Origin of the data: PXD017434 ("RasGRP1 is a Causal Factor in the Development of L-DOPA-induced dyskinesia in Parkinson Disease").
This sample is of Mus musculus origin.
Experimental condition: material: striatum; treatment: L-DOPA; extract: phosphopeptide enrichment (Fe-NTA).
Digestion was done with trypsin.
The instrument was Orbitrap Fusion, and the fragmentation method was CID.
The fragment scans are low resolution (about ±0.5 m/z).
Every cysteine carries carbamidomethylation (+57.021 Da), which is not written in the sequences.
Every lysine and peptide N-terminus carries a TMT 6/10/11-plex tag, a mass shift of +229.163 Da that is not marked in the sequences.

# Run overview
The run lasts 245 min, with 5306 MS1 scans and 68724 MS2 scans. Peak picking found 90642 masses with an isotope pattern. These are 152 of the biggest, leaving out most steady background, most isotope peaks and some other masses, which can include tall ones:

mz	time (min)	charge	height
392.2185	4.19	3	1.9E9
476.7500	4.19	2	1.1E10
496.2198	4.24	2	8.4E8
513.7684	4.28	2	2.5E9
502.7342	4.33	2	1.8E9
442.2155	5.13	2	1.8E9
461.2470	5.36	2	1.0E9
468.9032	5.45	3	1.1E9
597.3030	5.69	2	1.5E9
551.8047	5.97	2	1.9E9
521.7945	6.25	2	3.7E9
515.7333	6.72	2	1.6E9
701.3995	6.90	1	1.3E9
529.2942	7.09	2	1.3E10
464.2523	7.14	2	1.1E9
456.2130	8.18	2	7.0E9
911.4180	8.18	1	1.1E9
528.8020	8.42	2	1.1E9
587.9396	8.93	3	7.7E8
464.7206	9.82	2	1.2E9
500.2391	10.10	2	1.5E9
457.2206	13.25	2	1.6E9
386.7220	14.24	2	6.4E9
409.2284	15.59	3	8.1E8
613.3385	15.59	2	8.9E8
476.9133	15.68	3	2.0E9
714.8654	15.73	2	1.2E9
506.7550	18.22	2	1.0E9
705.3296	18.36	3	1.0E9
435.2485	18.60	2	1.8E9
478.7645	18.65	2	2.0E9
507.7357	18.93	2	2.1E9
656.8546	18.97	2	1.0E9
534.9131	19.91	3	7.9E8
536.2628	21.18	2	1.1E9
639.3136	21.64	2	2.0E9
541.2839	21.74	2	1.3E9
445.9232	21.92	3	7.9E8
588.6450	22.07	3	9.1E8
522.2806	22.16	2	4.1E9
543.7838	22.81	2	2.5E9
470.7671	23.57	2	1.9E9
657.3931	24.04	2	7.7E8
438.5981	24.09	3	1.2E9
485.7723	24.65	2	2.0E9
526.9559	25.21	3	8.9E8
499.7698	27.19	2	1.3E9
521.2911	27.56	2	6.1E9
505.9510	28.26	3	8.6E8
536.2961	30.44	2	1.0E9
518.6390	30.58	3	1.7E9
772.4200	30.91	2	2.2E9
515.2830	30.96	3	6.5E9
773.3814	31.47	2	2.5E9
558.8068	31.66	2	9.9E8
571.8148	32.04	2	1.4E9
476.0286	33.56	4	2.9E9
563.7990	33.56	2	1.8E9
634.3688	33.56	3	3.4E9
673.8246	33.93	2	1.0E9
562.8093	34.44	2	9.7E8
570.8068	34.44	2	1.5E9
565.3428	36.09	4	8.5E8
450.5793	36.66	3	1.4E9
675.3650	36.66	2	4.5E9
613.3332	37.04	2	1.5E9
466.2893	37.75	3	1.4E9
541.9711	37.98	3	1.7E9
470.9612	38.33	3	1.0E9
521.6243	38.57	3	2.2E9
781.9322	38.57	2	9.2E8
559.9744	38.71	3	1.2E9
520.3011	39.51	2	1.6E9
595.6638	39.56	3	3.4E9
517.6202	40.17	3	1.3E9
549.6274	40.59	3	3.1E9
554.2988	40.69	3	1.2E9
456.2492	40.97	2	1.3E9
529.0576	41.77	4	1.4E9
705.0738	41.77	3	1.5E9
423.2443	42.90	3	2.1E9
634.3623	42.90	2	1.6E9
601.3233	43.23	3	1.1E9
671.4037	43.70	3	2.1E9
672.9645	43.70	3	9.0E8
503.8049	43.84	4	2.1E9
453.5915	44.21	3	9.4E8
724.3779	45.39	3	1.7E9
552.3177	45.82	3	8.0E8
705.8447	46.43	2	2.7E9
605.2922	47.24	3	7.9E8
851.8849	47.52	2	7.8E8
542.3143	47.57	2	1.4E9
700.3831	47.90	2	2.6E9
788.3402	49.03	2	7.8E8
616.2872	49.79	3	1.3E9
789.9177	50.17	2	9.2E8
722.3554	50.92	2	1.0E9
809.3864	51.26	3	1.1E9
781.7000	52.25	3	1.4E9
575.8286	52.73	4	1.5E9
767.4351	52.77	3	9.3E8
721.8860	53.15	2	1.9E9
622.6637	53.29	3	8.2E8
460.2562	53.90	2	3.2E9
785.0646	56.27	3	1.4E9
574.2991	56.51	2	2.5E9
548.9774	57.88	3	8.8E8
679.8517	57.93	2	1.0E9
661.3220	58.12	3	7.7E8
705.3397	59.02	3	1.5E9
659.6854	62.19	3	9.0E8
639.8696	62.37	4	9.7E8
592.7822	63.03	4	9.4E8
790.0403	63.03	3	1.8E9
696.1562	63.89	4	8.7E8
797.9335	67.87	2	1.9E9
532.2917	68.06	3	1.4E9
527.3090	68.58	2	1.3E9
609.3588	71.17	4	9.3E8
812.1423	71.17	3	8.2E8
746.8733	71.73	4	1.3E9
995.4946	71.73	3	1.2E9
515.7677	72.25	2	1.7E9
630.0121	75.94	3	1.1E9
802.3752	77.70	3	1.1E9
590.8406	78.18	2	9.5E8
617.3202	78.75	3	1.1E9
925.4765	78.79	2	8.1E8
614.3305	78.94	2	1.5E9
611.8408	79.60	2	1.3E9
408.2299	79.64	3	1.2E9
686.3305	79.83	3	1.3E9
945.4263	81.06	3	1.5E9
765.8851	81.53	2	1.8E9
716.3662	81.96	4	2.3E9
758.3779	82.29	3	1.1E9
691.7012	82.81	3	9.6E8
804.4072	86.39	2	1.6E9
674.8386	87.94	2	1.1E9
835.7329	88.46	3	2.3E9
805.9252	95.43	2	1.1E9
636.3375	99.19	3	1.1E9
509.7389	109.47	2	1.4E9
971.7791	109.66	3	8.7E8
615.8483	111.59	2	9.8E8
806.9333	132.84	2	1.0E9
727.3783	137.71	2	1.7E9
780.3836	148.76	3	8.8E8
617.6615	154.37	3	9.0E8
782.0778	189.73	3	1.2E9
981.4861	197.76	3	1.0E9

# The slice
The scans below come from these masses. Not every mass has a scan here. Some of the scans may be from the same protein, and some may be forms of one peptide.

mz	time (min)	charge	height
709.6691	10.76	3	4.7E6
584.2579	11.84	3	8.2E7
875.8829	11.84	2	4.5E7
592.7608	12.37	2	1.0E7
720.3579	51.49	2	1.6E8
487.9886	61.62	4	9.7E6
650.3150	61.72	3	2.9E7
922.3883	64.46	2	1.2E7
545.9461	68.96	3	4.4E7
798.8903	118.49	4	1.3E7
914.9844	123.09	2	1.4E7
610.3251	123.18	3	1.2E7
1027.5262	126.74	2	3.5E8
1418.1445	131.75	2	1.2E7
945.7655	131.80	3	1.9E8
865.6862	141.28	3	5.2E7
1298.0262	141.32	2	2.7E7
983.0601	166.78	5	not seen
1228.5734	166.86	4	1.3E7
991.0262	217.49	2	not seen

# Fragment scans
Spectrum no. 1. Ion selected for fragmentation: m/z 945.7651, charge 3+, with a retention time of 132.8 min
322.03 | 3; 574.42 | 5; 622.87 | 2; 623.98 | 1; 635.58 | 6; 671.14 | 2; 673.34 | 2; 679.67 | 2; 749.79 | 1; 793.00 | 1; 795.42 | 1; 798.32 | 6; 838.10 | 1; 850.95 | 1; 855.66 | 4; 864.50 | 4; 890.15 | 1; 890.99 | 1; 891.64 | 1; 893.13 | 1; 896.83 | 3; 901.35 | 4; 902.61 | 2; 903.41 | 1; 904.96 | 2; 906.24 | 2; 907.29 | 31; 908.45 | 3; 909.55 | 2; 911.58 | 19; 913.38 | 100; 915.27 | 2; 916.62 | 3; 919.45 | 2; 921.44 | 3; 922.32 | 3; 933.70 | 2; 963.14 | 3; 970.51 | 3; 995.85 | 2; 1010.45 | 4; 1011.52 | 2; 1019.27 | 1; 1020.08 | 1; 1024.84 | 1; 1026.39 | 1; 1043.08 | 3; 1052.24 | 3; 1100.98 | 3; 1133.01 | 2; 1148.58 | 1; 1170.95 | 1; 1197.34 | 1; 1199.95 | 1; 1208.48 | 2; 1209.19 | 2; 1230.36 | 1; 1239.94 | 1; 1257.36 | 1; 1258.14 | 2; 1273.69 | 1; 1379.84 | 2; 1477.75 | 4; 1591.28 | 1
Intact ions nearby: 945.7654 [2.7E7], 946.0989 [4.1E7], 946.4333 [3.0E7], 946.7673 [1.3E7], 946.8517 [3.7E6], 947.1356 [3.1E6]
Likeliest peptide: NVTESS[Phospho]SFSGGDNPHVLYSPEFR [very low, 30%]; else NVTES[Phospho]SSFSGGDNPHVLYSPEFR [very low, 30%]; else NVTESSS[Phospho]FSGGDNPHVLYSPEFR [very low, 20%]; else NVTESSSFS[Phospho]GGDNPHVLYSPEFR [very low, 10%]
Positional isomers that this scan does not fully resolve.
Ions assigned (top candidate):
- precursor-H3PO4³⁺, 913.38
- y7 or y16²⁺, 911.58
- y6, 798.32
- y9²⁺, 574.42
- y8, 1010.45
- b15-H3PO4²⁺, 864.50
- b12, 1477.75
- b16²⁺, 963.14
- b17-H3PO4²⁺, 970.51
- b18²⁺, 1100.98
- y2, 322.03
- b18-H3PO4²⁺, 1052.24
- b7-H3PO4, 916.62
- b4, 673.34
- y8 M+1, 1011.52

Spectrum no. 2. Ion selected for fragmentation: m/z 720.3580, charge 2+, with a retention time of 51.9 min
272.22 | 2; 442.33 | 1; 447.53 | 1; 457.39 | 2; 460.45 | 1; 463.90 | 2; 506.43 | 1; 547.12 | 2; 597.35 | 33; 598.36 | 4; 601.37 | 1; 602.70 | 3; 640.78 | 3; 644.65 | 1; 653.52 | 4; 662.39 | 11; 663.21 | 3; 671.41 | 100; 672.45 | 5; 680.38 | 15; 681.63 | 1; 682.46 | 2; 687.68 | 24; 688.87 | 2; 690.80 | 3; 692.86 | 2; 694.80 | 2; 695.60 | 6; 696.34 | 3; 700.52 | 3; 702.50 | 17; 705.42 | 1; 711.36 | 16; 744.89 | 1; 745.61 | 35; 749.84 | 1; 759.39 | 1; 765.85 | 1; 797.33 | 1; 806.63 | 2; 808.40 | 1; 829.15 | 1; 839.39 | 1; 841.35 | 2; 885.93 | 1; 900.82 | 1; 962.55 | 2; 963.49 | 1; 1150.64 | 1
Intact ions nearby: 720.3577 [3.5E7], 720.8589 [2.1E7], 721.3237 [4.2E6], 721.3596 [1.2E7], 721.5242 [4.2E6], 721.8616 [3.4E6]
Likeliest peptide: unknown

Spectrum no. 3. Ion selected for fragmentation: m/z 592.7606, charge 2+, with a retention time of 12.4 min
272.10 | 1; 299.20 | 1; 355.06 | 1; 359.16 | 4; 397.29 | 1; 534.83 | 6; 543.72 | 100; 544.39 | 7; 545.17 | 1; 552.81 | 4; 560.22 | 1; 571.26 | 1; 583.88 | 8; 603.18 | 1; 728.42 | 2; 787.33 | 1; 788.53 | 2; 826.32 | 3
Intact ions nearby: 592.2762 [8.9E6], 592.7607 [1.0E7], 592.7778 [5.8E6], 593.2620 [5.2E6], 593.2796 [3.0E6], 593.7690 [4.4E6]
Likeliest peptide: QGS[Phospho]EDSPR [fairly high, 90%]
Ions assigned:
- precursor-H3PO4²⁺, 543.72
- precursor-H2O²⁺, 583.88
- y3, 359.16
- b5, 826.32
- b5-H3PO4, 728.42
- y2, 272.10

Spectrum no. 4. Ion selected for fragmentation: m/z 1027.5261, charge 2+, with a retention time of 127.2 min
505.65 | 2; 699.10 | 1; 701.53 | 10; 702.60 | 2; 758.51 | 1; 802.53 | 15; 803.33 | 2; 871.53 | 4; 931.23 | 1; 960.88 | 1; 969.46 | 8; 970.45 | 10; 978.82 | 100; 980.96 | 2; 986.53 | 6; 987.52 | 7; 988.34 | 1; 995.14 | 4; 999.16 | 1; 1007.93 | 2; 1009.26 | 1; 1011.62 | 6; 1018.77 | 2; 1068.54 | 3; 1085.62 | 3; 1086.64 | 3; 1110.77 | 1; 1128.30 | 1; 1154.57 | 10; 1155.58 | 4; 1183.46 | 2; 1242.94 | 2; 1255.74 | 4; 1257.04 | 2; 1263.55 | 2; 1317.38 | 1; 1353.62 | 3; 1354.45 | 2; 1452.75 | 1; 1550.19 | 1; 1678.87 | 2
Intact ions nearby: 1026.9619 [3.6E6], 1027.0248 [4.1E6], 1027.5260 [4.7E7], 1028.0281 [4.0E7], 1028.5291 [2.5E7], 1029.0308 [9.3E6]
Likeliest peptide: unassigned

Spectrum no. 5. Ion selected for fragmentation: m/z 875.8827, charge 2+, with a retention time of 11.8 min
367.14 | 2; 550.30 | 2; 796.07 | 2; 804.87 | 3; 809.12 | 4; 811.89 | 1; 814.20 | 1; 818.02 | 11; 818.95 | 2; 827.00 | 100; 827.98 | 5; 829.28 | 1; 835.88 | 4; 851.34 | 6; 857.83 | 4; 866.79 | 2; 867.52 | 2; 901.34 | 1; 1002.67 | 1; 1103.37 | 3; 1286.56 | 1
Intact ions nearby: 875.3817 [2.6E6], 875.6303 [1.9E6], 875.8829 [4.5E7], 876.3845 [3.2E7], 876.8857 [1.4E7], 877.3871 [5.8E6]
Likeliest peptide: HNS[Phospho]TTSSTSSGGYR [fairly high, 85%]
Ions assigned:
- precursor-H3PO4²⁺, 827.00
- y11, 1103.37
- b3-H3PO4, 550.30
- precursor-H2O²⁺, 866.79
- b1, 367.14
- y13-H3PO4, 1286.56

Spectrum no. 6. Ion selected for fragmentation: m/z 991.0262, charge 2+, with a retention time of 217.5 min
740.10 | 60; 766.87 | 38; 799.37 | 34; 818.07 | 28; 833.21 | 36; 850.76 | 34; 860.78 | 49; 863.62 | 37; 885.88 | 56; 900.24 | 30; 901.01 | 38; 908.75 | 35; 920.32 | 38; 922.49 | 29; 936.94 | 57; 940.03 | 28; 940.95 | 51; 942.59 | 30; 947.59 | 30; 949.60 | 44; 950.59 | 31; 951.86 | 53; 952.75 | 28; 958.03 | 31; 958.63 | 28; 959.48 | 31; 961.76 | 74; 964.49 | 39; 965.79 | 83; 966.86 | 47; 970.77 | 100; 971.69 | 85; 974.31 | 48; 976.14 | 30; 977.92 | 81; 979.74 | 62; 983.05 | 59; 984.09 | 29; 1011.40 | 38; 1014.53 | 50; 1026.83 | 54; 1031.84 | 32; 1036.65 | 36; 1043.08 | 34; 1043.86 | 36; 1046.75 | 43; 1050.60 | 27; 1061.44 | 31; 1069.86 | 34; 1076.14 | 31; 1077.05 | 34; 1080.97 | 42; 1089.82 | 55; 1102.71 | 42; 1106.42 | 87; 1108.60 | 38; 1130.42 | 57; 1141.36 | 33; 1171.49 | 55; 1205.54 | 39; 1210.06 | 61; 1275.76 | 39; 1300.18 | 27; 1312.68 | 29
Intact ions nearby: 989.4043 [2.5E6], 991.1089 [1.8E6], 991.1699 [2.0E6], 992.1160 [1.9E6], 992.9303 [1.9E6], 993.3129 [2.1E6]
Likeliest peptide: no peptide assigned

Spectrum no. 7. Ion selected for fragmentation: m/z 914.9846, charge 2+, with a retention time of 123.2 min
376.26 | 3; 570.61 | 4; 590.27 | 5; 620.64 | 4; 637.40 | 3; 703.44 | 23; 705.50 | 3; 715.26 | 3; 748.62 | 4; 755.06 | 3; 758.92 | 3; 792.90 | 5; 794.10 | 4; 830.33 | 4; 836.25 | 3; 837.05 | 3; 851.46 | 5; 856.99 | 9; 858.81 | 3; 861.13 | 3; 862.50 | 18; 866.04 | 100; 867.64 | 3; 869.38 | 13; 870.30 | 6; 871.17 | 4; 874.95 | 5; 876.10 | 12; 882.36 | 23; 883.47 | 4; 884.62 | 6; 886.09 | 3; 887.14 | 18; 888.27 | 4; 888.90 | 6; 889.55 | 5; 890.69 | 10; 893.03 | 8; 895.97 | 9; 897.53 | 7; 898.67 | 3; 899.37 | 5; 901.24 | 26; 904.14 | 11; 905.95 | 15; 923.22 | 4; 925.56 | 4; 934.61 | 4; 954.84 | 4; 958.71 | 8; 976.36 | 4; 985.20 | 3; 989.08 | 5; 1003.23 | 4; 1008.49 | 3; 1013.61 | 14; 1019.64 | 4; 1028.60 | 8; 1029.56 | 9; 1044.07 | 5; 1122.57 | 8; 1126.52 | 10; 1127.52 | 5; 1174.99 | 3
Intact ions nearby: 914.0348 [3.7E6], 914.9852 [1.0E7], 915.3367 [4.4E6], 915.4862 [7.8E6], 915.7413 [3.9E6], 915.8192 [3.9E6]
Likeliest peptide: TTGTLPS[Phospho]PQNFK [high, 99%]
Ions assigned:
- precursor-H3PO4²⁺, 866.04
- b5, 703.44
- y5, 862.50
- precursor-H2O²⁺, 905.95
- b7-H3PO4, 869.38
- y7, 1126.52
- y6, 1029.56
- y7-H3PO4, 1028.60
- b7-H3PO4 M+1, 870.30
- y7 M+1, 1127.52
- b4, 590.27
- y3, 637.40
- y1, 376.26

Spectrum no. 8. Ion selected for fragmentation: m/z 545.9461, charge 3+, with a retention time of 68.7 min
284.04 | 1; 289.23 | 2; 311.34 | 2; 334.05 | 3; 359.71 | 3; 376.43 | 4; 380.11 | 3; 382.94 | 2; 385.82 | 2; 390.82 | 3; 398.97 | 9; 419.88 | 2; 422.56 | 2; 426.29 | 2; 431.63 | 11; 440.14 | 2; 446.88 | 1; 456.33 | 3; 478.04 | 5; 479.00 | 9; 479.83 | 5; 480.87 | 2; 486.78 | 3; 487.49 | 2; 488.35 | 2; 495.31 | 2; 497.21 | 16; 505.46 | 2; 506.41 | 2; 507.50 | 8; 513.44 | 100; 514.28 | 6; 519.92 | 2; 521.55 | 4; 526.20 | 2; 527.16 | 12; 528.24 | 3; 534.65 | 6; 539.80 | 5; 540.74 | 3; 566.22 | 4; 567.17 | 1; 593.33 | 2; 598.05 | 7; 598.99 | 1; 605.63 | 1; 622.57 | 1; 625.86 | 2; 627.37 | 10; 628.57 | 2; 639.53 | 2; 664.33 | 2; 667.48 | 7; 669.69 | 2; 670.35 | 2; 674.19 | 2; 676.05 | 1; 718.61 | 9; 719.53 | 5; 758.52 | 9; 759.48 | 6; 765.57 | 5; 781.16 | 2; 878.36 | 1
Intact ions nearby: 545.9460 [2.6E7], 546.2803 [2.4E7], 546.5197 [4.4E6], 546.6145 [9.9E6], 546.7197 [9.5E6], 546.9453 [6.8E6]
Likeliest peptide: AVAGVMITAS[Phospho]HNR [fairly high, 95%]
Ions assigned:
- precursor-H3PO4³⁺, 513.44
- b5, 627.37
- b6, 758.52
- y6-H3PO4, 667.48
- y5-H3PO4, 566.22
- y7-H3PO4²⁺, 390.82
- y8-H3PO4²⁺, 456.33
- y4-H3PO4, 495.31
- y4, 593.33
- y3, 426.29
- y5-H3PO4 M+1, 567.17

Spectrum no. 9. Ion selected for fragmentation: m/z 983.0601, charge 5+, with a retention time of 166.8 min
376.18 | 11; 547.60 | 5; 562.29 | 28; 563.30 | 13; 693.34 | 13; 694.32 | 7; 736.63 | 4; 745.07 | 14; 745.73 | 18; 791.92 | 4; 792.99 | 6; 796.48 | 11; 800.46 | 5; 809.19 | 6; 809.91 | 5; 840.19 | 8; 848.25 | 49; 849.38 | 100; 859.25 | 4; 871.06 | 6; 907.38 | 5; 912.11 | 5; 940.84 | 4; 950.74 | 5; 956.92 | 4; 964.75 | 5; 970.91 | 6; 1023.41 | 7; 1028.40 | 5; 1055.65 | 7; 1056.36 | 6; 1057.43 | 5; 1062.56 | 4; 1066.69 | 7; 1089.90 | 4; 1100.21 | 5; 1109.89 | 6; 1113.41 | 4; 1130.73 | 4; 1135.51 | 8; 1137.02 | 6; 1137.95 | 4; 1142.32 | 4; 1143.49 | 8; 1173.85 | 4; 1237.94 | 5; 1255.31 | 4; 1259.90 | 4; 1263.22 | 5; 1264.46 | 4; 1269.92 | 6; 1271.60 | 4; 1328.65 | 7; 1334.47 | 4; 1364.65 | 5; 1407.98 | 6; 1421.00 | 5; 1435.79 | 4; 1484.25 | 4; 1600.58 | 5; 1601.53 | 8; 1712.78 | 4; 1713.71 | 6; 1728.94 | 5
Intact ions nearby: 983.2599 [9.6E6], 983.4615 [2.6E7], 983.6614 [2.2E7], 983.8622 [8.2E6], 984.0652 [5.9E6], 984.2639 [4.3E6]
Likeliest peptide: YGTELNQGDMKPPSYDS[Phospho]DEGNETEVQPQQNSQLMWK [very low, 25%]; else YGTELNQGDMKPPSYDSDEGNET[Phospho]EVQPQQNSQLMWK [very low, 25%]; else YGTELNQGDMKPPS[Phospho]YDSDEGNETEVQPQQNSQLMWK [very low, 20%]; else YGTELNQGDMKPPSY[Phospho]DSDEGNETEVQPQQNSQLMWK [very low, 15%]
Positional isomers that this scan does not fully resolve.
Ions assigned (top candidate):
- b11²⁺, 848.25
- y2, 562.29
- y10²⁺, 745.07
- y2 M+1, 563.30
- y3, 693.34
- y1, 376.18
- y7, 1135.51
- y3 M+1, 694.32
- b6, 907.38

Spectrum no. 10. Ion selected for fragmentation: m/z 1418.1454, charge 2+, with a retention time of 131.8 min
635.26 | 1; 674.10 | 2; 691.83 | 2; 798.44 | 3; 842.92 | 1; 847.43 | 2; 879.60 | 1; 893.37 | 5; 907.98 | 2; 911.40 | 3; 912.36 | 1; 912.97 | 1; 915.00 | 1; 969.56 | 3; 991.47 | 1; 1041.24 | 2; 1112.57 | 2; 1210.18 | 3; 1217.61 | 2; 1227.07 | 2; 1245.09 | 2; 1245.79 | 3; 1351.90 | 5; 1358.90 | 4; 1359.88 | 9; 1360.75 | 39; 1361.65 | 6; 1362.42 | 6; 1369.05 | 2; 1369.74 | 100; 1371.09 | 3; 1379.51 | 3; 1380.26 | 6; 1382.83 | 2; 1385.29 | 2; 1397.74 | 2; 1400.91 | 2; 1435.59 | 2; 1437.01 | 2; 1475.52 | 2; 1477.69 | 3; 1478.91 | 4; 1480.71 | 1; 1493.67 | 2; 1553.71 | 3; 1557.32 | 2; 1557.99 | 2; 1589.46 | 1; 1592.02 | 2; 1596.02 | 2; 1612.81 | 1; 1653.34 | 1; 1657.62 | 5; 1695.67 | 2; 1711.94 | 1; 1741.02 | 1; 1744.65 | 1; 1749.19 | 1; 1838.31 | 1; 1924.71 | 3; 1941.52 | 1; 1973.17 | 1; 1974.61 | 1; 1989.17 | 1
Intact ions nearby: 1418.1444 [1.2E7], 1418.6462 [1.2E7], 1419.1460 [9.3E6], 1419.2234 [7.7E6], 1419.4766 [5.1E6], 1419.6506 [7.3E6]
Likeliest peptide: NVTESSS[Phospho]FSGGDNPHVLYSPEFR [low, 50%]; else NVTESSSFS[Phospho]GGDNPHVLYSPEFR [very low, 20%]; else NVTES[Phospho]SSFSGGDNPHVLYSPEFR [very low, 10%]; else NVTESS[Phospho]SFSGGDNPHVLYSPEFR [very low, 5%]
Positional isomers that this scan does not fully resolve.
Ions assigned (top candidate):
- y7-H2O, 893.37
- y11, 1358.90
- y6, 798.44
- b16, 1924.71
- b12-H3PO4, 1379.51
- b12, 1477.69
- b13-H3PO4, 1493.67

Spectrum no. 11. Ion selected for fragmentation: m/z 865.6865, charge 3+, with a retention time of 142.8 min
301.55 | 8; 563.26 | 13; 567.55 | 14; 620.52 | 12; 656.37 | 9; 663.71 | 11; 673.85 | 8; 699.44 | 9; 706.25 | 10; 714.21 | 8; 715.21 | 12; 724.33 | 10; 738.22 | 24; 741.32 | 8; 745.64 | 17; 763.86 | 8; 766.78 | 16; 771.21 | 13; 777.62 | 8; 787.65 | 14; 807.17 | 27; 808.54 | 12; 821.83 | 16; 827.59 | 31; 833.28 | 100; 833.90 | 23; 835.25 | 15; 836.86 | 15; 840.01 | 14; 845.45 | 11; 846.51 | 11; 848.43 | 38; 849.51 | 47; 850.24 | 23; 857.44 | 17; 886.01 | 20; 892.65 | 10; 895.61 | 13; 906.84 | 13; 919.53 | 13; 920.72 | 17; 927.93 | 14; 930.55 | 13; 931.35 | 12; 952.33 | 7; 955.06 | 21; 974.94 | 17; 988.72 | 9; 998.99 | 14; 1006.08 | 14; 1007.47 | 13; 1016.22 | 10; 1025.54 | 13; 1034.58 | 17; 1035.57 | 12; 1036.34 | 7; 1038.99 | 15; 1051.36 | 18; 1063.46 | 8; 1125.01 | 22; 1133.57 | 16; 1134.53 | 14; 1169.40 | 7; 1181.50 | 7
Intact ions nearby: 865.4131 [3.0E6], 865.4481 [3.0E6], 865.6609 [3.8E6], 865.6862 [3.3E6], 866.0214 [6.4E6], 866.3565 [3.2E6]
Likeliest peptide: FLESAAADVS[Phospho]DEDEDEDTDGR [high, 99%]
Ions assigned:
- precursor-H3PO4³⁺, 833.28
- b6, 848.43
- y7, 807.17
- b18²⁺, 1125.01
- b14-H2O²⁺, 886.01
- y9, 1051.36
- b8, 1034.58
- b9, 1133.57
- b9 M+1, 1134.53
- y5, 563.26
- b7, 919.53
- b17-H3PO4²⁺, 1025.54
- b8 M+1, 1035.57
- b11-H2O²⁺, 699.44
- b12-H2O²⁺, 763.86
- b15²⁺, 952.33

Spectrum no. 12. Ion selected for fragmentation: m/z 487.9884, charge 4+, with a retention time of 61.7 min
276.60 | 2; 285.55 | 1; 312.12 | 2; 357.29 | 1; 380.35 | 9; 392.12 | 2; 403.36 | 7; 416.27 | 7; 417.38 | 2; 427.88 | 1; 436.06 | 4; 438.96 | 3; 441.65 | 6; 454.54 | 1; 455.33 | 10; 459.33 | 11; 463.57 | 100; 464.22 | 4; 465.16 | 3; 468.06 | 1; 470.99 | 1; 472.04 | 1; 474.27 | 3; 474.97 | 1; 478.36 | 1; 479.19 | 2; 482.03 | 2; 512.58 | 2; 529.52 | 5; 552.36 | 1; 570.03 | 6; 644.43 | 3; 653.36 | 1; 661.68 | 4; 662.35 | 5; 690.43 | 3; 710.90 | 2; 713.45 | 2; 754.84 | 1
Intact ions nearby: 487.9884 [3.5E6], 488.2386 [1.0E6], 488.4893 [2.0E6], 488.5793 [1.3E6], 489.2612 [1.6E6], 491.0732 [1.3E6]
Likeliest peptide: SVLDS[Phospho]PSRLDEEHR [fairly high, 95%]; else SVLDSPS[Phospho]RLDEEHR [very low, 5%]
Positional isomers that this scan does not fully resolve.
Ions assigned (top candidate):
- precursor-H3PO4⁴⁺, 463.57
- y9³⁺, 380.35
- b2, 416.27
- y9²⁺, 570.03
- b3, 529.52
- b10²⁺, 690.43
- b4, 644.43
- y11²⁺, 710.90
- b2 M+1, 417.38

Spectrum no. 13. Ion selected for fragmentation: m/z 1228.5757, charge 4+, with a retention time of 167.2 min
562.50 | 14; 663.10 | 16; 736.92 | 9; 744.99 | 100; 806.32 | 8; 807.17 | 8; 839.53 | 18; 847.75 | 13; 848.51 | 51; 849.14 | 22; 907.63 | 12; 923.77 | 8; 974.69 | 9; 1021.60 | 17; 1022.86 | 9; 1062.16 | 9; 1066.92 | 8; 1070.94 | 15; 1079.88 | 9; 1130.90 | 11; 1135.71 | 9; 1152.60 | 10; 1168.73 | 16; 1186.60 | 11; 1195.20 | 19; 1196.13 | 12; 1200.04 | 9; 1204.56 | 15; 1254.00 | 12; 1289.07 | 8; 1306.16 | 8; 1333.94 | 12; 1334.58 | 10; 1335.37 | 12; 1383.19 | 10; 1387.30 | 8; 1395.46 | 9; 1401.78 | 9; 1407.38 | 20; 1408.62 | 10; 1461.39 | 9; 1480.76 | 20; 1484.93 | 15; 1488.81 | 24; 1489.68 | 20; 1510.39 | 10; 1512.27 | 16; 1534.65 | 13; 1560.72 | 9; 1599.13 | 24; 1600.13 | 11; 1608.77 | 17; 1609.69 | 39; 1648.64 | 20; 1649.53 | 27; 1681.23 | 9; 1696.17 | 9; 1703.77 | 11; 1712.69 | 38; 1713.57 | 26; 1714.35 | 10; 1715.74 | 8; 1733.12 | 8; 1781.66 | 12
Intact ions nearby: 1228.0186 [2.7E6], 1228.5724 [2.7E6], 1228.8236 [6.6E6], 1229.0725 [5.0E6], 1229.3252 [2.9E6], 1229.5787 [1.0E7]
Likeliest peptide: YGTELNQGDMKPPS[Phospho]YDSDEGNETEVQPQQNSQLMWK [very low, 30%]; else YGTELNQGDMKPPSY[Phospho]DSDEGNETEVQPQQNSQLMWK [very low, 25%]; else YGTELNQGDMKPPSYDS[Phospho]DEGNETEVQPQQNSQLMWK [very low, 25%]; else YGTELNQGDMKPPSYDSDEGNET[Phospho]EVQPQQNSQLMWK [very low, 10%]
Positional isomers that this scan does not fully resolve.
Ions assigned (top candidate):
- y10²⁺, 744.99
- b11²⁺, 848.51
- b26²⁺, 1712.69
- y10, 1488.81
- b24²⁺ or b25-H3PO4²⁺, 1599.13
- b25²⁺, 1648.64
- y10 M+1, 1489.68
- y6, 1021.60
- y25²⁺, 1608.77
- y2, 562.50
- b23²⁺, 1534.65
- b19²⁺, 1333.94
- b6, 907.63
- y7, 1135.71
- y12, 1715.74
- y20²⁺, 1289.07
- y4, 806.32

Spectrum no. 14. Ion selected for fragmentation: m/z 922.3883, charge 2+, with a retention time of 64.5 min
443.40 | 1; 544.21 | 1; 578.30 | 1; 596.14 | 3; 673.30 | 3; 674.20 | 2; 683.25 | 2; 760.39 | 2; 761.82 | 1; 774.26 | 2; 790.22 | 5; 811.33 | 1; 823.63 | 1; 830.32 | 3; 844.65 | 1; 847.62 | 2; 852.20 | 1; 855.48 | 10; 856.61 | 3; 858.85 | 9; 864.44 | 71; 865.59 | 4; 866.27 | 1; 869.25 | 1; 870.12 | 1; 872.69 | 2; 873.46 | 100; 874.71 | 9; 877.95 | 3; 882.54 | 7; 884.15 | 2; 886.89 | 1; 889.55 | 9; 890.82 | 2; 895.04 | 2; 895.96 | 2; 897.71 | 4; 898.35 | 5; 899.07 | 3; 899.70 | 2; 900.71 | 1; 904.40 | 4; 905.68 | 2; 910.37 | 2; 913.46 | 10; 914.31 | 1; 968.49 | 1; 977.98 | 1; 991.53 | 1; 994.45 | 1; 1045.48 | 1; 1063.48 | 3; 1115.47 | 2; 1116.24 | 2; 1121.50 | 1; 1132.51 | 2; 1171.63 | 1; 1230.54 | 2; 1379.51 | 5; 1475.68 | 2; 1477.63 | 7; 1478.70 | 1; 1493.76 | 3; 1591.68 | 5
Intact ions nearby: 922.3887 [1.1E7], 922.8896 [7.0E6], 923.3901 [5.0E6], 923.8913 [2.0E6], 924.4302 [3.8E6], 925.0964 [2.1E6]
Likeliest peptide: NVTESSS[Phospho]FSGGDNPH [medium, 65%]; else NVTESS[Phospho]SFSGGDNPH [very low, 25%]
Positional isomers that this scan does not fully resolve.
Ions assigned (top candidate):
- precursor-H3PO4²⁺, 873.46
- precursor-H2O²⁺, 913.46
- b12, 1477.63
- b12-H3PO4, 1379.51
- b13, 1591.68
- b4, 673.30
- y6, 596.14
- b13-H3PO4, 1493.76
- b8-H3PO4, 1063.48
- b4 M+1, 674.20
- b12 M+1, 1478.70

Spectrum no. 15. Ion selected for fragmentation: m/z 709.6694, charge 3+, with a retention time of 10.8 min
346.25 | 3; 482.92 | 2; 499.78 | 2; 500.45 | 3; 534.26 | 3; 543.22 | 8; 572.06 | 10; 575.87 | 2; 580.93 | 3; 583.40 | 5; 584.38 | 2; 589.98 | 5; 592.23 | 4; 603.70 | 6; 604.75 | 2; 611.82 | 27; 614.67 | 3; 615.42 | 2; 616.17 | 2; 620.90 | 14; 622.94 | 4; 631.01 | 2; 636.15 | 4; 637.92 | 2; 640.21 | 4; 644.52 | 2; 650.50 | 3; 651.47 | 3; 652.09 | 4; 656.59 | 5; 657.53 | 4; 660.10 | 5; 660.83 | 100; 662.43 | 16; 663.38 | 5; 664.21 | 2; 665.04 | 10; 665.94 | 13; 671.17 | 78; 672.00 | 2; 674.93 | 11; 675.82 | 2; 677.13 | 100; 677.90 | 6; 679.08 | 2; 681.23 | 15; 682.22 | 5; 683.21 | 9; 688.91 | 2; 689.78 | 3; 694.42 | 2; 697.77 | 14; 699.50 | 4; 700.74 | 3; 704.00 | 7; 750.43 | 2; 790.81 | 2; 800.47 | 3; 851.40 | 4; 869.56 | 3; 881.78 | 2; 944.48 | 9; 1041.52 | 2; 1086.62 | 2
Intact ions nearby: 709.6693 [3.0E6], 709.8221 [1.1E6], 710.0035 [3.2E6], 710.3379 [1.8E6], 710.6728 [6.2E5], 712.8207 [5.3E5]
Likeliest peptide: QAAQATGSPHTS[Phospho]PTHGGGR [fairly high, 95%]
Ions assigned:
- precursor-H3PO4³⁺, 677.13
- y7, 681.23
- y14-H3PO4²⁺, 665.94
- b12-H3PO4²⁺, 674.93
- b8, 944.48
- y7 M+1, 682.22
- b10²⁺, 589.98
- y11²⁺, 592.23
- b5, 699.50
- y9-H3PO4, 851.40
- y4, 346.25
- b3, 500.45
- b6, 800.47
- b9, 1041.52

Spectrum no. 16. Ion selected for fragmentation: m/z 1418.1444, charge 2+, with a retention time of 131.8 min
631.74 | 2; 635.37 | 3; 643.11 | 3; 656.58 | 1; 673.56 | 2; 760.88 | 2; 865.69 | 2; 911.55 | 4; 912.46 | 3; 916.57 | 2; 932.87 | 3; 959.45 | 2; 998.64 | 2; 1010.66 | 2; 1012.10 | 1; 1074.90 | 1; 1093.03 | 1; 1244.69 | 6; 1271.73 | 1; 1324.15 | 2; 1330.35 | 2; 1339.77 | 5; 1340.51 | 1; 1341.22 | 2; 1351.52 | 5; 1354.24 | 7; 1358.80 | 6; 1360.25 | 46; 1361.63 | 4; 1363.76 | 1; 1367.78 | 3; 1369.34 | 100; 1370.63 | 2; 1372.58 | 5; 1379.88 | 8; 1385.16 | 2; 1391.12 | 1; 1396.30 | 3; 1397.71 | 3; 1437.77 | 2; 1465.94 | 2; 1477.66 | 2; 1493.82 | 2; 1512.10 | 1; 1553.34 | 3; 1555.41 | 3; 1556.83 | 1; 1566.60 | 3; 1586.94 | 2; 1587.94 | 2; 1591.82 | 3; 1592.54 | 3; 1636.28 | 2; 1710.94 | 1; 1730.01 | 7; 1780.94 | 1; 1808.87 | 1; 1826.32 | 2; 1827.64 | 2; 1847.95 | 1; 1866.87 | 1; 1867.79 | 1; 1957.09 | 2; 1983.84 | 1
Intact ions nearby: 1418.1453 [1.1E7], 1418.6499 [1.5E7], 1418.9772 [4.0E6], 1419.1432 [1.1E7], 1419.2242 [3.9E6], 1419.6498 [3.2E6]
Likeliest peptide: NVTES[Phospho]SSFSGGDNPHVLYSPEFR [very low, 25%]; else NVTESS[Phospho]SFSGGDNPHVLYSPEFR [very low, 25%]; else NVTESSS[Phospho]FSGGDNPHVLYSPEFR [very low, 20%]; else NVTESSSFS[Phospho]GGDNPHVLYSPEFR [very low, 15%]
Positional isomers that this scan does not fully resolve.
Ions assigned (top candidate):
- precursor-H3PO4²⁺, 1369.34
- b12-H3PO4, 1379.88
- y11, 1358.80
- y10, 1244.69
- y7, 911.55
- y5, 635.37
- b13, 1591.82
- y7 M+1, 912.46
- b12, 1477.66
- b7-H3PO4, 916.57
- b13-H3PO4, 1493.82

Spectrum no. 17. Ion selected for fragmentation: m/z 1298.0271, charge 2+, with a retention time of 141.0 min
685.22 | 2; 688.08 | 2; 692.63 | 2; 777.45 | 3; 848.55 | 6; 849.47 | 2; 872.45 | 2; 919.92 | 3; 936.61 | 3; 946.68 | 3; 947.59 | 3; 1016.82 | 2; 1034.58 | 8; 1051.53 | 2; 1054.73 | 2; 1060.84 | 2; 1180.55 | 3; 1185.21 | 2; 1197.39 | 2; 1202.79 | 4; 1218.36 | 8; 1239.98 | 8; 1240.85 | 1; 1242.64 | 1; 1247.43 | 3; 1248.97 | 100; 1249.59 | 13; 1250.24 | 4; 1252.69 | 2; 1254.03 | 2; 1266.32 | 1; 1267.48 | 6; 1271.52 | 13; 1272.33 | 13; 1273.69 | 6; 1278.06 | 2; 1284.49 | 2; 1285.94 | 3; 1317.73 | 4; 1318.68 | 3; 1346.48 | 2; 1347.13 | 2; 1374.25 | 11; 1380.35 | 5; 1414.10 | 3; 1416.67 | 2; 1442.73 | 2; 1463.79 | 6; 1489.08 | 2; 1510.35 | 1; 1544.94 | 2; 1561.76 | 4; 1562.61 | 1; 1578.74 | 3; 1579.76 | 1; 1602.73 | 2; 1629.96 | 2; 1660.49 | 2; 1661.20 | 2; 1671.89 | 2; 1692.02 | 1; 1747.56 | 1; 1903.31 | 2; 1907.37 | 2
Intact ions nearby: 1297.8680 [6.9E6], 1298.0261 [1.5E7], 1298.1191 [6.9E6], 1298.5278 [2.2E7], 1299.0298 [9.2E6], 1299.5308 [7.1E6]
The same neutral mass as scan 11, at another charge, but 2 min earlier. The peaks in common include scan 11's b6, b8 and y9.
Likeliest peptide: FLESAAADVS[Phospho]DEDEDEDTDGR [high, 98%]
Ions assigned:
- precursor-H3PO4²⁺, 1248.97
- b8, 1034.58
- y13-H3PO4, 1463.79
- b6, 848.55
- b10-H3PO4, 1202.79
- b11-H3PO4, 1317.73
- b13-H3PO4, 1561.76
- b11-H3PO4 M+1, 1318.68
- y10, 1180.55
- b5, 777.45
- y14-H3PO4, 1578.74
- b12, 1544.94
- y9, 1051.53
- b6 M+1, 849.47
- y14-H3PO4 M+1, 1579.76
- b13-H3PO4 M+1, 1562.61

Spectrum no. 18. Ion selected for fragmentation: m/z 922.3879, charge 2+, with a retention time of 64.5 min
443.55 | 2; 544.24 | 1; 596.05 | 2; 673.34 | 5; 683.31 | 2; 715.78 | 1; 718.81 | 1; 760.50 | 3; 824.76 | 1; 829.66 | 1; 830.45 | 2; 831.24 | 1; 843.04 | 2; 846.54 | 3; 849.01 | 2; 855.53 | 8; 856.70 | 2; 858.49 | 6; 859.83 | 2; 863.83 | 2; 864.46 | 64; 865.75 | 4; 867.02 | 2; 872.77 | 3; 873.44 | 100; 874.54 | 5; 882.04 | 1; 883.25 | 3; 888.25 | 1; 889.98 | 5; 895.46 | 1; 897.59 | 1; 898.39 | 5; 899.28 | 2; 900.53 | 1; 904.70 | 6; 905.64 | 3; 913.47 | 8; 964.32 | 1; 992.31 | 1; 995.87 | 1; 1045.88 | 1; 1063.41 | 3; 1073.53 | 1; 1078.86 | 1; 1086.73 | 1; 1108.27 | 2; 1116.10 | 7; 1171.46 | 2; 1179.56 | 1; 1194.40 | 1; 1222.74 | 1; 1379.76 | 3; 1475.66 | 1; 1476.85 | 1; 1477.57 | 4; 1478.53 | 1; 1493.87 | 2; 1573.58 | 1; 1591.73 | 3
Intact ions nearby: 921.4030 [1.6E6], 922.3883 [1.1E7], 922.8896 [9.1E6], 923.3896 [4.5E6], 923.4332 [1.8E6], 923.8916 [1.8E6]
Likeliest peptide: NVTESSS[Phospho]FSGGDNPH [low, 50%]; else NVTESS[Phospho]SFSGGDNPH [low, 40%]
Positional isomers that this scan does not fully resolve.
Ions assigned (top candidate):
- precursor-H3PO4²⁺, 873.44
- precursor-H2O²⁺, 913.47
- b4, 673.34
- b12, 1477.57
- b13, 1591.73
- b8-H3PO4, 1063.41
- b12-H3PO4, 1379.76
- b5, 760.50
- y6, 596.05
- y7, 683.31
- b2, 443.55
- y11-H3PO4, 1073.53
- b12 M+1, 1478.53

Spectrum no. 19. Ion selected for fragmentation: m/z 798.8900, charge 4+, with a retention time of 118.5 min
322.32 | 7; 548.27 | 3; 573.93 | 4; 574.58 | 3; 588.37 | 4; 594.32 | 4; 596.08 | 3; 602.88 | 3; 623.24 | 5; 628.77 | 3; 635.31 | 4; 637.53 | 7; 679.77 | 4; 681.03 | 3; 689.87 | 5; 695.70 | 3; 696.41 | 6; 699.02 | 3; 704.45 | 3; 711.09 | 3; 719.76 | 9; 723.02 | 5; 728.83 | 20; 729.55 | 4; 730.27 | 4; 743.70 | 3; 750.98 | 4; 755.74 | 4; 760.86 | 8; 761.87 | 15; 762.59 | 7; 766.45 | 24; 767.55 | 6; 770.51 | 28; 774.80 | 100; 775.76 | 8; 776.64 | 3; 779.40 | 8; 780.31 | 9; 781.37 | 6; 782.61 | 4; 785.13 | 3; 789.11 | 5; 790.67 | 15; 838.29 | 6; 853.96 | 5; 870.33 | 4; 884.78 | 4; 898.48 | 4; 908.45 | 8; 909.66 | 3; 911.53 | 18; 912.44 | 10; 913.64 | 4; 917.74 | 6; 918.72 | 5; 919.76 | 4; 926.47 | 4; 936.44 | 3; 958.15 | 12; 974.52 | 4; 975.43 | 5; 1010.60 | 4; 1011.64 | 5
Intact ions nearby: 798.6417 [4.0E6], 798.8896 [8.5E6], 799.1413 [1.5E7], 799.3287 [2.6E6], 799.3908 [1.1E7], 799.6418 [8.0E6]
Likeliest peptide: KNVTESSS[Phospho]FSGGDNPHVLYSPEFR [very low, 35%]; else KNVTESSSFS[Phospho]GGDNPHVLYSPEFR [very low, 20%]; else KNVTESS[Phospho]SFSGGDNPHVLYSPEFR [very low, 15%]; else KNVTES[Phospho]SSFSGGDNPHVLYSPEFR [very low, 15%]
Positional isomers that this scan does not fully resolve.
Ions assigned (top candidate):
- precursor-H3PO4⁴⁺, 774.80
- y7 or y16²⁺, 911.53
- b17³⁺, 761.87
- b22³⁺, 958.15
- y6-H2O, 780.31
- b8-H3PO4²⁺, 637.53
- y2, 322.32
- y5, 635.31
- y8, 1010.60
- b9-H3PO4²⁺, 711.09
- y4, 548.27

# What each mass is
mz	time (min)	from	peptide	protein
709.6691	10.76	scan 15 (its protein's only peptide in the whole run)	QAAQATGSPHTS[Phospho]PTHGGGR	Dtnb (rests on one peptide)
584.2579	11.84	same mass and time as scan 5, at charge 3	HNS[Phospho]TTSSTSSGGYR	Abi1
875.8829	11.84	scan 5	HNS[Phospho]TTSSTSSGGYR	Abi1
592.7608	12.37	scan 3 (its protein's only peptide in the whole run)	QGS[Phospho]EDSPR	Camkk2 (rests on one peptide)
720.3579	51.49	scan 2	unlabelled	-
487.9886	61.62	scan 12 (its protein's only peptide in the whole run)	SVLDS[Phospho]PSRLDEEHR (site uncertain)	Dtnb (rests on one peptide)
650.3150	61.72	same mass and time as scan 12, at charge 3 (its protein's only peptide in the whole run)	SVLDS[Phospho]PSRLDEEHR (site uncertain)	Dtnb (rests on one peptide)
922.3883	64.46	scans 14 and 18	NVTESSS[Phospho]FSGGDNPH (site uncertain)	Mag
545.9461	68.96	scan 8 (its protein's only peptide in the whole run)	AVAGVMITAS[Phospho]HNR	Pgm2l1 (rests on one peptide)
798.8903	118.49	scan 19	KNVTESSS[Phospho]FSGGDNPHVLYSPEFR (site uncertain)	Mag
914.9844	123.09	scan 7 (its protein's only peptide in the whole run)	TTGTLPS[Phospho]PQNFK	Mpp3 (rests on one peptide)
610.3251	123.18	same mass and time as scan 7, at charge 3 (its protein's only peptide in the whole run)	TTGTLPS[Phospho]PQNFK	Mpp3 (rests on one peptide)
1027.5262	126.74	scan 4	unlabelled	-
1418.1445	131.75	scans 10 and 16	NVTESSS[Phospho]FSGGDNPHVLYSPEFR (site uncertain)	Mag
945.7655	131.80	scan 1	NVTESS[Phospho]SFSGGDNPHVLYSPEFR (site uncertain)	Mag
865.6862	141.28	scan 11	FLESAAADVS[Phospho]DEDEDEDTDGR	Strn
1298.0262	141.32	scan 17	FLESAAADVS[Phospho]DEDEDEDTDGR	Strn
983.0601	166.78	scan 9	YGTELNQGDMKPPSYDS[Phospho]DEGNETEVQPQQNSQLMWK (site uncertain)	Strn
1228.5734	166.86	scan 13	YGTELNQGDMKPPS[Phospho]YDSDEGNETEVQPQQNSQLMWK (site uncertain)	Strn
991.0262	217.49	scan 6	unlabelled	-

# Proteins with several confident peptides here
- Scans 1, 10, 14, 16, 18 and 19: 3 peptides of Myelin-associated glycoprotein (Mag, P20917). These scans cover residues 540-563 of its 627 residues.
- Scans 9, 11, 13 and 17: 2 peptides of Striatin (Strn, O55106). These scans cover residues 121-156 and 236-256 of its 780 residues.
- Scans 12 and 15: 2 peptides of Dystrobrevin (Dtnb, G3UXK0). These scans cover residues 360-373 and 494-512 of its 566 residues.